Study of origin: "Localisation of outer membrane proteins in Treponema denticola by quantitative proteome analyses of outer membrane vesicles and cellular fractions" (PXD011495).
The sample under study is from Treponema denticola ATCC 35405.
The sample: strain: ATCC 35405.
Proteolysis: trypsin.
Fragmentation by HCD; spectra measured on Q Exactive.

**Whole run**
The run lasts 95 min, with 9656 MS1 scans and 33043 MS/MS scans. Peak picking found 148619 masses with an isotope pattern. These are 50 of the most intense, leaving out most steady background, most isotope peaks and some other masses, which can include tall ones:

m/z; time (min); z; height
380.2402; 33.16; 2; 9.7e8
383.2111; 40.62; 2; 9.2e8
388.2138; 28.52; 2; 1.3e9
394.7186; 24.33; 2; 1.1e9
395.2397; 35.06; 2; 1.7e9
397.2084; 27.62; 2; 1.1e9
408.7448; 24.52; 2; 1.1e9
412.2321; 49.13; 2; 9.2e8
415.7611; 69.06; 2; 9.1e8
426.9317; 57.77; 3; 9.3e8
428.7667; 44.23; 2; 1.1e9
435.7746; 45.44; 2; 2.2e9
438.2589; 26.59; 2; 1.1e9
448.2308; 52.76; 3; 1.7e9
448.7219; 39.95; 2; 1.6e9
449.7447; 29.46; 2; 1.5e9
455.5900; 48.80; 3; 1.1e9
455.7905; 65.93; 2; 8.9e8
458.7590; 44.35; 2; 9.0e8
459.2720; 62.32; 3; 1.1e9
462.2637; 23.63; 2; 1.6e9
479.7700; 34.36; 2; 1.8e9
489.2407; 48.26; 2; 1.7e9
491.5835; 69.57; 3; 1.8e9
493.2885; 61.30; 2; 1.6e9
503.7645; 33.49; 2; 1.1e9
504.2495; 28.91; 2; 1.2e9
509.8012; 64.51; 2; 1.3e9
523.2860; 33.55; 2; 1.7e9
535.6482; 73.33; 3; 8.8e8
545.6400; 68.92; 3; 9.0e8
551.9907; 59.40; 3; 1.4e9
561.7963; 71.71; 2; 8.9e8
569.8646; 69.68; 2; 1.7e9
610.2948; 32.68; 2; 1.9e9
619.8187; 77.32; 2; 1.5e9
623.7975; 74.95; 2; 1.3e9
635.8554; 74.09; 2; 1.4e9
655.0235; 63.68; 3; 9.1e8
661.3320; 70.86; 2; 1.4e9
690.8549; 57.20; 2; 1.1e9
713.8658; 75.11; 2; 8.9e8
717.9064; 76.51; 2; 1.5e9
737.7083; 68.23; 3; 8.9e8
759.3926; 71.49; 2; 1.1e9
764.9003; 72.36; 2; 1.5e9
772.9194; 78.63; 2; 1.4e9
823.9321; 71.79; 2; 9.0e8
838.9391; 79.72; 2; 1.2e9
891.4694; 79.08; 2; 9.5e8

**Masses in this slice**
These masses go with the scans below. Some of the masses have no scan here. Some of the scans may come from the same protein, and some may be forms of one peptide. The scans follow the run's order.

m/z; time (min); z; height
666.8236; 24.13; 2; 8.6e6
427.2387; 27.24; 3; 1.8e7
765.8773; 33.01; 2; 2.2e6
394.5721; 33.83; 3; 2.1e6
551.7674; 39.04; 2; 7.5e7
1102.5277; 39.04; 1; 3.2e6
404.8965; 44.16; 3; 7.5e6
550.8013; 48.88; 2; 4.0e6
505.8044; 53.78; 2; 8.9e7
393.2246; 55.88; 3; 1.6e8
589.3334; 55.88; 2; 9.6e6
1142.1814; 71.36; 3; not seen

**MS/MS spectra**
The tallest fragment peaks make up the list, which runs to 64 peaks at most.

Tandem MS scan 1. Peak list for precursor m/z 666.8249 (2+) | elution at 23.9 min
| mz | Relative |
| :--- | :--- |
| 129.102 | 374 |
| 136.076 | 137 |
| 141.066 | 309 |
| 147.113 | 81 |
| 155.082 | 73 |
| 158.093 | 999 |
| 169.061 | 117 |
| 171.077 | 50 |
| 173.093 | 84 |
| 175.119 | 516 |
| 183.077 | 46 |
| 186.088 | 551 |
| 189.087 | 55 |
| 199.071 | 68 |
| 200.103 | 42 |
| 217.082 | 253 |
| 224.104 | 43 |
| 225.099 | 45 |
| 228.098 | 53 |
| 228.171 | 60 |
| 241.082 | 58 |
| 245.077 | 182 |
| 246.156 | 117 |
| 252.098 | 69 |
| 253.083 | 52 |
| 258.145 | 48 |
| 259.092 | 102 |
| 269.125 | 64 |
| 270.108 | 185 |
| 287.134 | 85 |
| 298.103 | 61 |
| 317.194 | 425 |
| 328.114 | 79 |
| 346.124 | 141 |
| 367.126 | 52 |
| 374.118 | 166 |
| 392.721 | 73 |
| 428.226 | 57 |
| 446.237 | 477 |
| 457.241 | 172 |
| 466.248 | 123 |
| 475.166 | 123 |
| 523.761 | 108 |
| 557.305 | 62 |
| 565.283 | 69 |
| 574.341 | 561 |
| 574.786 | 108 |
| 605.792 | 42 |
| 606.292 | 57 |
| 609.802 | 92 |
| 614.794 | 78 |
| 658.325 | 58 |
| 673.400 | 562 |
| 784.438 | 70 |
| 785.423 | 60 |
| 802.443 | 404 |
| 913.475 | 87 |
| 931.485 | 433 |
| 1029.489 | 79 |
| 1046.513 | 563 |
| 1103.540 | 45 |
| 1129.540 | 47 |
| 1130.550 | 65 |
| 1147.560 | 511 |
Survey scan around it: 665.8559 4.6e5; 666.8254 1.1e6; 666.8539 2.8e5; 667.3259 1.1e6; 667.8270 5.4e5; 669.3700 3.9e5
What each peak is: 155.082 AT-H2O internal | 158.093 a2 | 169.061 b2-NH3 | 173.093 AT internal | 175.119 y1 | 186.088 b2 | 189.087 TD-CO internal | 199.071 TD-H2O internal | 217.082 TD internal | 228.171 VK internal | 241.082 EE-H2O internal | 245.077 DE internal | 246.156 y2 | 258.145 KE internal | 259.092 EE internal | 269.125 b3-H2O | 270.108 b3-NH3 | 287.134 b3 | 317.194 y3 | 328.114 TDE-H2O internal | 346.124 TDE internal | 374.118 DEE internal | 392.721 y7-H2O++ | 428.226 y4-H2O | 446.237 y4 | 457.241 y8-H2O++ | 466.248 y8++ | 475.166 TDEE internal | 523.761 y9++ | 557.305 y5-NH3 | 565.283 y10-H2O++ | 609.802 y11++ | 673.400 y6 | 784.438 y7-H2O | 785.423 y7-NH3 | 802.443 y7 | 913.475 y8-H2O | 931.485 y8 | 1029.489 y9-NH3 | 1046.513 y9 | 1129.540 y10-H2O | 1130.550 y10-H2O M+1 | 1147.560 y10
Top hit: NATDEEVKEAAR
Estimated confidence: firm, 99%

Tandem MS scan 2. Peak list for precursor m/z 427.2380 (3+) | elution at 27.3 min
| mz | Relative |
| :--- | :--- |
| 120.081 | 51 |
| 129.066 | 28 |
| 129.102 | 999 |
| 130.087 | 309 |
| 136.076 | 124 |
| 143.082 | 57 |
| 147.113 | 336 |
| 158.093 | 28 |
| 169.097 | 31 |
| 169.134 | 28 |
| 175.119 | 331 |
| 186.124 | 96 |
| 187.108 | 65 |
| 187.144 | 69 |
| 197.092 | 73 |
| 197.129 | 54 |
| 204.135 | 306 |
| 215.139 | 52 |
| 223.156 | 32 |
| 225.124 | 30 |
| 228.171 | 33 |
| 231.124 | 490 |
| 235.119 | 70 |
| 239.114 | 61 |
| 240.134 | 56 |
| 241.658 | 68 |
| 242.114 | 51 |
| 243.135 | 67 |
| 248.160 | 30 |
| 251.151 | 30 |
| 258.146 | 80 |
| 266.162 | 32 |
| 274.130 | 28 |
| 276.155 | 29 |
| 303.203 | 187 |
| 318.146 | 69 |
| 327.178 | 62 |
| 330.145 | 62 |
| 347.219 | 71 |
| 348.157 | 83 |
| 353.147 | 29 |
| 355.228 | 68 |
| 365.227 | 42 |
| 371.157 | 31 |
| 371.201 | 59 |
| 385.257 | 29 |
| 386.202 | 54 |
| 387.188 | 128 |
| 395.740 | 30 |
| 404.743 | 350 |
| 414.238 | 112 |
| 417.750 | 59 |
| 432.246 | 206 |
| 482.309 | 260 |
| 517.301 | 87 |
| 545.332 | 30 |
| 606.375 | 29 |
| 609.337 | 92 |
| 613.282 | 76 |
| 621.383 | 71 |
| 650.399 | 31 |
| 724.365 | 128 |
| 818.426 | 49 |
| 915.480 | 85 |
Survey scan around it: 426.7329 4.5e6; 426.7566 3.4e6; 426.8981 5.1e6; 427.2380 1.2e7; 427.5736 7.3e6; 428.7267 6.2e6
What each peak is: 129.102 y1-H2O | 130.087 y1-NH3 | 147.113 y1 | 186.124 y2-H2O | 187.108 y2-NH3 | 204.135 y2 | 228.171 b2 | 242.114 PGS internal | 251.151 b5-H2O++ | 303.203 y3 | 347.219 b3-H2O | 365.227 b3 | 371.157 PGSE internal | 387.188 GSEL internal | 414.238 y4-H2O | 432.246 y4 | 545.332 y5 | 613.282 PGSELE internal | 818.426 y8 | 915.480 y9
Top hit: VKHPGSELEVGK
Estimated confidence: firm, 99%

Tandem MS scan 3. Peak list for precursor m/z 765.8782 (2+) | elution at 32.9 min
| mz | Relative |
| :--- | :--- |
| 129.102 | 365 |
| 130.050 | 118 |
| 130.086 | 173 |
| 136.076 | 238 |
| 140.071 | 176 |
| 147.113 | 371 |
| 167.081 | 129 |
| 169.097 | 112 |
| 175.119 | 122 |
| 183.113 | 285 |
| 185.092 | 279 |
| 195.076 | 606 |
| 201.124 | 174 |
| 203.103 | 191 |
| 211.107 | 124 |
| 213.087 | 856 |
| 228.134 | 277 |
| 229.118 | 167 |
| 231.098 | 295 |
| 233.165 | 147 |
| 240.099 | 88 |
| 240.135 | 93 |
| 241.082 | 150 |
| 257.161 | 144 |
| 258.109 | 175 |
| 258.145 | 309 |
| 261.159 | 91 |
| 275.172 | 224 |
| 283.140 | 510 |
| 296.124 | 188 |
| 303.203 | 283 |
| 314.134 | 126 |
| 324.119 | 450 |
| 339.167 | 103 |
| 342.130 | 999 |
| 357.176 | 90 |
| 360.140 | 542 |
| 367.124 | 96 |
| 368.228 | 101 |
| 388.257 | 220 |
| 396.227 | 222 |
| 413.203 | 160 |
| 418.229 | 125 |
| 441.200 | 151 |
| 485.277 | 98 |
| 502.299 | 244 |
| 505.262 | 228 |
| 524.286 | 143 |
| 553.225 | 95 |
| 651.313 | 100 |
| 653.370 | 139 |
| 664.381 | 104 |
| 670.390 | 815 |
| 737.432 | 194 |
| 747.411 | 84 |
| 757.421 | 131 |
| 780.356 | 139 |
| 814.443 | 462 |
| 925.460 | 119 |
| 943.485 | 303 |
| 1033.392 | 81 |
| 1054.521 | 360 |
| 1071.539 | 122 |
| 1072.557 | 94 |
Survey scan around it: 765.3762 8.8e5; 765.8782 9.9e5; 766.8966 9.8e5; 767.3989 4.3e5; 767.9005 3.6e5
What each peak is: 129.102 y1-H2O | 130.086 y1-NH3 | 147.113 y1 | 167.081 SP-H2O internal | 169.097 PA internal | 185.092 SP internal | 201.124 EV-CO internal | 203.103 a2 | 211.107 EV-H2O internal | 213.087 b2-H2O | 228.134 VQ internal | 229.118 EV internal | 231.098 b2 | 240.099 QE-H2O internal | 257.161 y2-H2O | 258.109 QE internal | 258.145 y2-NH3 | 275.172 y2 | 283.140 PAN internal | 339.167 EVQ-H2O internal | 342.130 b3-H2O | 357.176 EVQ internal | 360.140 b3 | 388.257 y3 | 396.227 PANL internal | 441.200 b4-H2O | 485.277 y4-NH3 | 502.299 y4 | 524.286 PANLQ internal | 670.390 y6 | 757.421 y7 | 814.443 y8 | 943.485 y9 | 1054.521 y10-NH3 | 1071.539 y10
Top hit: ETEVQEGSPANLQK isolated at M+1
Estimated confidence: firm, 99%

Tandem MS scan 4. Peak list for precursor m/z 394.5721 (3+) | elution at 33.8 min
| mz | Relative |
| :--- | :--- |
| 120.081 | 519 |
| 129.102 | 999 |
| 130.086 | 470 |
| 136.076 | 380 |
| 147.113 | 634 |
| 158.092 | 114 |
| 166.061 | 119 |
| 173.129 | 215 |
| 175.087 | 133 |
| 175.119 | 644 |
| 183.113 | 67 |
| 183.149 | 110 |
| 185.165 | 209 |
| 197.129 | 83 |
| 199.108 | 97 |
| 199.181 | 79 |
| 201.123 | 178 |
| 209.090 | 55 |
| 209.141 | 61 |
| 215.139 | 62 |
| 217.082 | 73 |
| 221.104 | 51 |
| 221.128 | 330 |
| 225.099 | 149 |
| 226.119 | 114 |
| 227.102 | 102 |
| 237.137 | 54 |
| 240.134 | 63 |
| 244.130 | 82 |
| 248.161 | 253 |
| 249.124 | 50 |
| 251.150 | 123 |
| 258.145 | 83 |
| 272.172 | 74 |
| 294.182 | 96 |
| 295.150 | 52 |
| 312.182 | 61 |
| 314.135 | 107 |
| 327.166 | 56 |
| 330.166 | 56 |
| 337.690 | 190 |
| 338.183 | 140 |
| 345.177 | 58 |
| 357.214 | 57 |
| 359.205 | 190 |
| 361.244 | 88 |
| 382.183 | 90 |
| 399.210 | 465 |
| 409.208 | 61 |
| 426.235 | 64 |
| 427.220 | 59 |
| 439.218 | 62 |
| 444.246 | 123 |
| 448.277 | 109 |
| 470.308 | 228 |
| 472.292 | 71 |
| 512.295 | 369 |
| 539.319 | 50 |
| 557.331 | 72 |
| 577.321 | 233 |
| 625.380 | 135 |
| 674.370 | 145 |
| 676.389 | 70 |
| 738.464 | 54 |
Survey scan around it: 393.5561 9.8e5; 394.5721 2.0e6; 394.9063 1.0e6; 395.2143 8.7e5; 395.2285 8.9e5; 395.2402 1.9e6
What each peak is: 158.092 y1-NH3 | 175.119 y1 | 226.119 b2-H2O | 227.102 b2-NH3 | 244.130 b2 | 295.150 y2-NH3 | 312.182 y2 | 327.166 b3-H2O | 338.183 ISH internal | 345.177 b3 | 382.183 y3-NH3 | 399.210 y3 | 426.235 b4-H2O | 427.220 b4-NH3 | 444.246 b4 | 512.295 y4 | 539.319 b5-H2O | 557.331 b5 | 625.380 y5 | 738.464 y6
Top hit: DKTVIIISHR
Estimated confidence: firm, 98%

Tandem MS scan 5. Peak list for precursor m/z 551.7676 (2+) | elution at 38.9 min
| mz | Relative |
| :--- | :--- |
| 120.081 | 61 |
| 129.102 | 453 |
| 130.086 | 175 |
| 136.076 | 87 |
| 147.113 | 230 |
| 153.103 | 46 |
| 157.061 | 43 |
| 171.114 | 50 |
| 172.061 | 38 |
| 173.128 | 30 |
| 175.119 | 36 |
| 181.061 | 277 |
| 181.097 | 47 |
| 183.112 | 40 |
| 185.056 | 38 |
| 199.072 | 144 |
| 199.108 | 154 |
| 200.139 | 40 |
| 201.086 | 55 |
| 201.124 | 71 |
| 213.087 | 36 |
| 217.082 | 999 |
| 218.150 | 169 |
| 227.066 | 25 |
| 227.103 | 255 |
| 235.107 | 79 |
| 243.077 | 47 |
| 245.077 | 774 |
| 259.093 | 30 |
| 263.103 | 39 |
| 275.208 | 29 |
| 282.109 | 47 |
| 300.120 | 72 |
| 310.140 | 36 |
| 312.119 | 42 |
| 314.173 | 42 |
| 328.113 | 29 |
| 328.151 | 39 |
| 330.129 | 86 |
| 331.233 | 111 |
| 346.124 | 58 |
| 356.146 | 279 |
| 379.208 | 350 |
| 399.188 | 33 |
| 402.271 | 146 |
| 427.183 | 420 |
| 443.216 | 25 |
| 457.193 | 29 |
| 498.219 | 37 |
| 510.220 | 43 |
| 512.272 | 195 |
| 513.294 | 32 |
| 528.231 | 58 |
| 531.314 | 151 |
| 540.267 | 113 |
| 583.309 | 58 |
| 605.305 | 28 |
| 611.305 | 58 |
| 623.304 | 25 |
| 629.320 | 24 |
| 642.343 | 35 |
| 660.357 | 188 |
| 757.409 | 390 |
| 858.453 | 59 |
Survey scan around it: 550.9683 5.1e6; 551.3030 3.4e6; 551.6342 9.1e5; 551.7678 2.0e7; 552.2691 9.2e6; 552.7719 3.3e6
What each peak is: 129.102 y1-H2O | 130.086 y1-NH3 | 147.113 y1 | 171.114 TP-CO internal | 181.097 TP-H2O internal | 199.108 TP internal | 200.139 y2-H2O | 201.086 EA internal | 201.124 y2-NH3 | 217.082 a2 | 218.150 y2 | 227.066 b2-H2O | 227.103 PE internal | 245.077 b2 | 259.093 EE internal | 310.140 ETP-H2O internal | 312.119 EEA-H2O internal | 314.173 EAL internal | 328.113 b3-H2O | 328.151 ETP internal | 330.129 EEA internal | 331.233 y3 | 346.124 b3 | 356.146 PEE internal | 379.208 y7++ | 402.271 y4 | 427.183 PEEA internal | 443.216 EEAL internal | 457.193 ETPE internal | 531.314 y5 | 540.267 PEEAL internal | 611.305 PEEALA internal | 642.343 y6-H2O | 660.357 y6 | 757.409 y7 | 858.453 y8
Top hit: DETPEEALAK
Estimated confidence: firm, 99%

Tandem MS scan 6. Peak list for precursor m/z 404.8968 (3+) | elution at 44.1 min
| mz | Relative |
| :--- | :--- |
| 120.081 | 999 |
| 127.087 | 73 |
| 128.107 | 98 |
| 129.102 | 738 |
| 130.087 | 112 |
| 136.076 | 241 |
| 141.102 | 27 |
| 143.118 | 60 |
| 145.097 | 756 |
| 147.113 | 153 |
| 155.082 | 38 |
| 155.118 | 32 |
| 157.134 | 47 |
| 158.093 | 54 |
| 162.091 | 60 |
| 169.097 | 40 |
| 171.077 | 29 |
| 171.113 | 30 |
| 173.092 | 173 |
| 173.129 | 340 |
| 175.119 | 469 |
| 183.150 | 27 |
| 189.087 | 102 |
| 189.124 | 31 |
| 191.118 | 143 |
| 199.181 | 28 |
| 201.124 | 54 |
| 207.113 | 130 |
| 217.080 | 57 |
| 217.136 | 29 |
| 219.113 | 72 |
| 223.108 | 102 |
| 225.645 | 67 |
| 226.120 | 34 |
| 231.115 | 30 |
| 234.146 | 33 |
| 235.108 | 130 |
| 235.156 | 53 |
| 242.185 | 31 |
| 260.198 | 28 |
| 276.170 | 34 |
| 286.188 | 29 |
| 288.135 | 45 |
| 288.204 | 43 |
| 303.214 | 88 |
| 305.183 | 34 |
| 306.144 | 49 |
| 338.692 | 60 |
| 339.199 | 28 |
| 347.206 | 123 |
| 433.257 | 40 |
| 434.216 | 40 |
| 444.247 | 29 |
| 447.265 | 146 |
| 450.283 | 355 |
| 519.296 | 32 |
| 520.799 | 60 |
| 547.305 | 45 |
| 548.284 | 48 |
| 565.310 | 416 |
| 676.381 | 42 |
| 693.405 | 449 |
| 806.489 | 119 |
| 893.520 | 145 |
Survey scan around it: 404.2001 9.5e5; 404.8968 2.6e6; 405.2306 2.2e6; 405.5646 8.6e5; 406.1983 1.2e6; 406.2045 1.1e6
What each peak is: 120.081 immonium F | 145.097 a2 | 155.082 b2-H2O | 158.093 y1-NH3 | 173.092 b2 | 173.129 SI-CO internal | 175.119 y1 | 191.118 AF-CO internal | 201.124 SI internal | 207.113 FS-CO internal | 219.113 AF internal | 225.645 y3++ | 235.108 FS internal | 242.185 IK internal | 276.170 FK internal | 286.188 y2-NH3 | 288.135 AFS-H2O internal | 303.214 y2 | 306.144 AFS internal | 338.692 y5-NH3++ | 347.206 y5++ | 433.257 y3-NH3 | 444.247 SIKD internal | 447.265 y7++ | 450.283 y3 | 519.296 KDFK internal | 520.799 y8++ | 548.284 y4-NH3 | 565.310 y4 | 676.381 y5-NH3 | 693.405 y5 | 806.489 y6 | 893.520 y7
Top hit: TAFSIKDFKR
Estimated confidence: firm, 99%

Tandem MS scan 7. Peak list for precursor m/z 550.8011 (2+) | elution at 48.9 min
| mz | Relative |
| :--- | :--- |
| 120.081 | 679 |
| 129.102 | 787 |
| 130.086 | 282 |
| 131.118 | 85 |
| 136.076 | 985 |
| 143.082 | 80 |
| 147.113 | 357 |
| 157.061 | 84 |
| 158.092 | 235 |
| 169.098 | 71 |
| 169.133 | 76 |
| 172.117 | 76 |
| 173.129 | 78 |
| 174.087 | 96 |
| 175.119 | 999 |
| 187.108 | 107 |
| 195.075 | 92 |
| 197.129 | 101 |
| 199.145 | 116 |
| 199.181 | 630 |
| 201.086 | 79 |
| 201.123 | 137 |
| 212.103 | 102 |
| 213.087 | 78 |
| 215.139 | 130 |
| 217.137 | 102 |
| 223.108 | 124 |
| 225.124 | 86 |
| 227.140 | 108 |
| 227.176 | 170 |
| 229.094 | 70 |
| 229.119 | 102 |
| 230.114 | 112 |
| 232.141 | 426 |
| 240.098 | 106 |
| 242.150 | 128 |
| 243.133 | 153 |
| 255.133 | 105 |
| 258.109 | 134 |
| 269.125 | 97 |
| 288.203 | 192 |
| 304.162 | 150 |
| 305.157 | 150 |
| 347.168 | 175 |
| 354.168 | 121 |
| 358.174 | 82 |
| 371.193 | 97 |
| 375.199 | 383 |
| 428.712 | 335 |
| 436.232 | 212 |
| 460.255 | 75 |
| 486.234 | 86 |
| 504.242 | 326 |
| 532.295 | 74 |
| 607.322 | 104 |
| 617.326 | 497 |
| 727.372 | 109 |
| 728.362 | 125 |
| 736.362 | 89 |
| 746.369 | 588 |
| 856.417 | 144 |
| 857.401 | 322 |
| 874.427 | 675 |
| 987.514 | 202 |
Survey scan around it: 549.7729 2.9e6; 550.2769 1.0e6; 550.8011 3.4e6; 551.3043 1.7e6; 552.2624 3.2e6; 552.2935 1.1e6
What each peak is: 158.092 y1-NH3 | 175.119 y1 | 199.181 a2 | 201.086 EA internal | 215.139 EL-CO internal | 225.124 EL-H2O internal | 227.176 b2 | 230.114 QE-CO internal | 240.098 QE-H2O internal | 242.150 LQ internal | 243.133 EL internal | 258.109 QE internal | 304.162 y2 | 358.174 y3-NH3 | 371.193 LQE internal | 375.199 y3 | 428.712 y7-H2O++ | 486.234 y4-H2O | 504.242 y4 | 617.326 y5 | 728.362 y6-H2O | 746.369 y6 | 856.417 y7-H2O | 857.401 y7-NH3 | 874.427 y7 | 987.514 y8
Top hit: ILQELEAER
Estimated confidence: firm, 99%

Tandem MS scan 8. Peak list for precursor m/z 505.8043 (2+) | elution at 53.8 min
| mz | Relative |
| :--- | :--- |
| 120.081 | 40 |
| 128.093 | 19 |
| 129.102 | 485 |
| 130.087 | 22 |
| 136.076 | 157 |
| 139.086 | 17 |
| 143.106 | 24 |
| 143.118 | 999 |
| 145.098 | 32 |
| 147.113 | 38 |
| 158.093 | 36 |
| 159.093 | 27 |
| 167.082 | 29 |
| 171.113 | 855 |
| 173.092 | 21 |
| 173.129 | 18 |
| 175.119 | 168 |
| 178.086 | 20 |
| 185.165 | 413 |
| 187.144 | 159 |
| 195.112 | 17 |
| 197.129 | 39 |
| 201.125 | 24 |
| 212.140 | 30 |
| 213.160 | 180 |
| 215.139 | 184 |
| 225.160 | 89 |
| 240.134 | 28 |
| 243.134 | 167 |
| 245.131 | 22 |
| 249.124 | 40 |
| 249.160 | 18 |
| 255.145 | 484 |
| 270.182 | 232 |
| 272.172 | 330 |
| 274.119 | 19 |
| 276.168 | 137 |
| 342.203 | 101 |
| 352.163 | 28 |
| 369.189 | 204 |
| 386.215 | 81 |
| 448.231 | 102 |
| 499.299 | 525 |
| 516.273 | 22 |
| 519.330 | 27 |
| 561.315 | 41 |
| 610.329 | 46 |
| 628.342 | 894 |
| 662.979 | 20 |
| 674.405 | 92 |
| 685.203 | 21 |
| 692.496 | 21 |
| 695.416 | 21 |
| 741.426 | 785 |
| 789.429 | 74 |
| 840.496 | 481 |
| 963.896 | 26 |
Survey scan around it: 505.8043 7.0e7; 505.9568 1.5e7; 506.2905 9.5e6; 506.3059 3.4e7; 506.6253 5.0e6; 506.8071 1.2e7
What each peak is: 143.118 a2 | 158.093 y1-NH3 | 171.113 b2 | 175.119 y1 | 185.165 VI-CO internal | 213.160 VI internal | 215.139 IE-CO internal | 243.134 IE internal | 255.145 y2-NH3 | 270.182 b3 | 272.172 y2 | 342.203 VIE internal | 369.189 y3-NH3 | 386.215 y3 | 499.299 y4 | 610.329 y5-H2O | 628.342 y5 | 741.426 y6 | 840.496 y7
Top hit: AVVIEINPR
Estimated confidence: firm, 99%

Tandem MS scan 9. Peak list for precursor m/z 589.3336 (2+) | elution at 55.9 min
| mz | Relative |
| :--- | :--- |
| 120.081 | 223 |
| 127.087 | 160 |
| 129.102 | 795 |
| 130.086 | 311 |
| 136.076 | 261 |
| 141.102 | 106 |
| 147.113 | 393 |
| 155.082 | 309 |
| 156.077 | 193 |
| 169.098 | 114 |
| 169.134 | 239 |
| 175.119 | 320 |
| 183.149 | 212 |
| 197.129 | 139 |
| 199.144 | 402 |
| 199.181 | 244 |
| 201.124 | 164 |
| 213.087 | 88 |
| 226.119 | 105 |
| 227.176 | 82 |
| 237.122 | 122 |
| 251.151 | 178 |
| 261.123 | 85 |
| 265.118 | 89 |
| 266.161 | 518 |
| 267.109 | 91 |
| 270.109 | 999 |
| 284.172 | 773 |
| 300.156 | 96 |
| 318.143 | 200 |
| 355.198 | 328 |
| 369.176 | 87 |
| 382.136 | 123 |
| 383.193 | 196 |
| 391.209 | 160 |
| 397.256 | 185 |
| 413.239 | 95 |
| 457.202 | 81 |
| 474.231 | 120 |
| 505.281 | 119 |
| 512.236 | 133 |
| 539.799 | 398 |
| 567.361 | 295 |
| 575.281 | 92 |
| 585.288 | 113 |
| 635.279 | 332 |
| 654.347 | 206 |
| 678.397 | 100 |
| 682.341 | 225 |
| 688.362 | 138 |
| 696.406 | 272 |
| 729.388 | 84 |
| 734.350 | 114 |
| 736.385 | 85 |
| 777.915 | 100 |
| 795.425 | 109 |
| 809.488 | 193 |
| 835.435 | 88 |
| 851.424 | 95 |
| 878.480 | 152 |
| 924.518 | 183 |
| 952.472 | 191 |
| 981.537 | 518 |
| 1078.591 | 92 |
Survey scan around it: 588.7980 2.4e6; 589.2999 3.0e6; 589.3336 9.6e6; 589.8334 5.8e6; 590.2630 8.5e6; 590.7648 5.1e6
What each peak is: 129.102 y1-H2O | 130.086 y1-NH3 | 147.113 y1 | 169.134 a2 | 197.129 b2 | 266.161 y2-H2O | 270.109 PGD internal | 284.172 y2 | 300.156 IEG internal | 369.176 b4 | 383.193 PGDI internal | 397.256 y3 | 413.239 IEGL internal | 512.236 PGDIE internal | 539.799 y10++ | 567.361 y5 | 678.397 y6-H2O | 696.406 y6 | 809.488 y7 | 924.518 y8 | 981.537 y9 | 1078.591 y10
Top hit: VPGDIEGLIHK
Estimated confidence: firm, 99%

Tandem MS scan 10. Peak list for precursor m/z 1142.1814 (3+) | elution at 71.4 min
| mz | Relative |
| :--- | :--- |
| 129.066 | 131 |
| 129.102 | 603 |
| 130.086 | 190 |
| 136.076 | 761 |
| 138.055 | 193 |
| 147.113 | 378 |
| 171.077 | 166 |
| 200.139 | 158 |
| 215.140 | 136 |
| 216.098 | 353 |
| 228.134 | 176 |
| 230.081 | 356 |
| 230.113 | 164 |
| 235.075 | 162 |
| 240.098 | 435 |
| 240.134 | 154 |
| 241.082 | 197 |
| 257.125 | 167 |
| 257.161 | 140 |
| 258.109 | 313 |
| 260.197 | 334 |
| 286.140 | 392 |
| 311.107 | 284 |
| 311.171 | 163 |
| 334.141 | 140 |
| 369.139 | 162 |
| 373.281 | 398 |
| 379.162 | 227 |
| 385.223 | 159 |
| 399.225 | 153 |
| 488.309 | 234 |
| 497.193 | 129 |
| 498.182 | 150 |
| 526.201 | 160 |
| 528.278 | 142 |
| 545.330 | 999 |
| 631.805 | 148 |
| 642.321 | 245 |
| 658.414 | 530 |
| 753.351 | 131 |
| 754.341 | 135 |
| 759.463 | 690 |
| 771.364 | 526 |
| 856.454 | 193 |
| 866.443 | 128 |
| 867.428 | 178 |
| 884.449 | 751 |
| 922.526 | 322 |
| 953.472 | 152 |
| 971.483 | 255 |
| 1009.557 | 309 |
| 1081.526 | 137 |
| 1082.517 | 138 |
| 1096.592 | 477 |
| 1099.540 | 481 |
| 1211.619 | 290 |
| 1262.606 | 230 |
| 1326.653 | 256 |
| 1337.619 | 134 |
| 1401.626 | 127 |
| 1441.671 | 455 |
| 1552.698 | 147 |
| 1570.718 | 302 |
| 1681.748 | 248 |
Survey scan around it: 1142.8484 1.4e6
What each peak is: 129.102 y1-H2O | 130.086 y1-NH3 | 136.076 immonium Y | 147.113 y1 | 215.140 TL internal | 216.098 SQ internal | 230.113 QE-CO internal | 235.075 M[Oxidation]S internal | 240.098 QE-H2O internal | 240.134 b2-NH3 | 257.125 QQ internal | 257.161 b2 | 258.109 QE internal | 260.197 y2 | 286.140 LGD internal | 311.107 YM[Oxidation] internal | 373.281 y3 | 379.162 SQY internal | 385.223 b3 | 399.225 LGDL internal | 488.309 y4 | 526.201 SQYM[Oxidation] internal | 545.330 y5 | 631.805 b10++ | 642.321 b5 | 658.414 y6 | 753.351 b6-H2O | 754.341 b6-NH3 | 759.463 y7 | 771.364 b6 | 856.454 a7 | 866.443 b7-H2O | 867.428 b7-NH3 | 884.449 b7 | 922.526 y8 | 953.472 b8-H2O | 971.483 b8 | 1009.557 y9 | 1081.526 b9-H2O | 1082.517 b9-NH3 | 1096.592 y10 | 1099.540 b9 | 1211.619 y11 | 1262.606 b10 | 1326.653 y12 | 1441.671 y13 | 1552.698 y14-H2O | 1570.718 y14 | 1681.748 y15-NH3
Top hit: KQQQEEISQYM[Oxidation]STEQEDDDSSYTLGDLLK
Estimated confidence: firm, 99%

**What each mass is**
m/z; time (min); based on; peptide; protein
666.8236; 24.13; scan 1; NATDEEVKEAAR; ABC transporter, ATP-binding/permease protein (Q73PI1)
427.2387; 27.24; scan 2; VKHPGSELEVGK; cmk
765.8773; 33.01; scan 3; ETEVQEGSPANLQK isolated at M+1; ABC transporter, ATP-binding/permease protein (Q73PI1)
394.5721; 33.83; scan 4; DKTVIIISHR; ABC transporter, ATP-binding/permease protein (Q73PI1)
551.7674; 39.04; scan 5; DETPEEALAK; cmk
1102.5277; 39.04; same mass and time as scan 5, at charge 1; DETPEEALAK; cmk
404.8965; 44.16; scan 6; TAFSIKDFKR; cmk
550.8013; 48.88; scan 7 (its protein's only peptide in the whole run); ILQELEAER; HEAT repeat domain protein (Q73QA9) (rests on one peptide)
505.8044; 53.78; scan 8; AVVIEINPR; cmk
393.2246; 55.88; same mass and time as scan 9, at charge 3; VPGDIEGLIHK; cmk
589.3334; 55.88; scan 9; VPGDIEGLIHK; cmk
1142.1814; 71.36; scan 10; KQQQEEISQYM[Oxidation]STEQEDDDSSYTLGDLLK; cmk

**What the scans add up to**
- Scans 1, 3 and 4: 3 peptides of ABC transporter, ATP-binding/permease protein (TDE_0818, Q73PI1). These scans cover residues 314-327, 430-441 and 515-524 of its 573 residues.
- Scans 2, 5, 6, 8, 9 and 10: 6 peptides of Cytidylate kinase (cmk, Q73KY7). These scans cover residues 653-664, 721-731, 739-748, 757-765 and 769-807 of its 811 residues.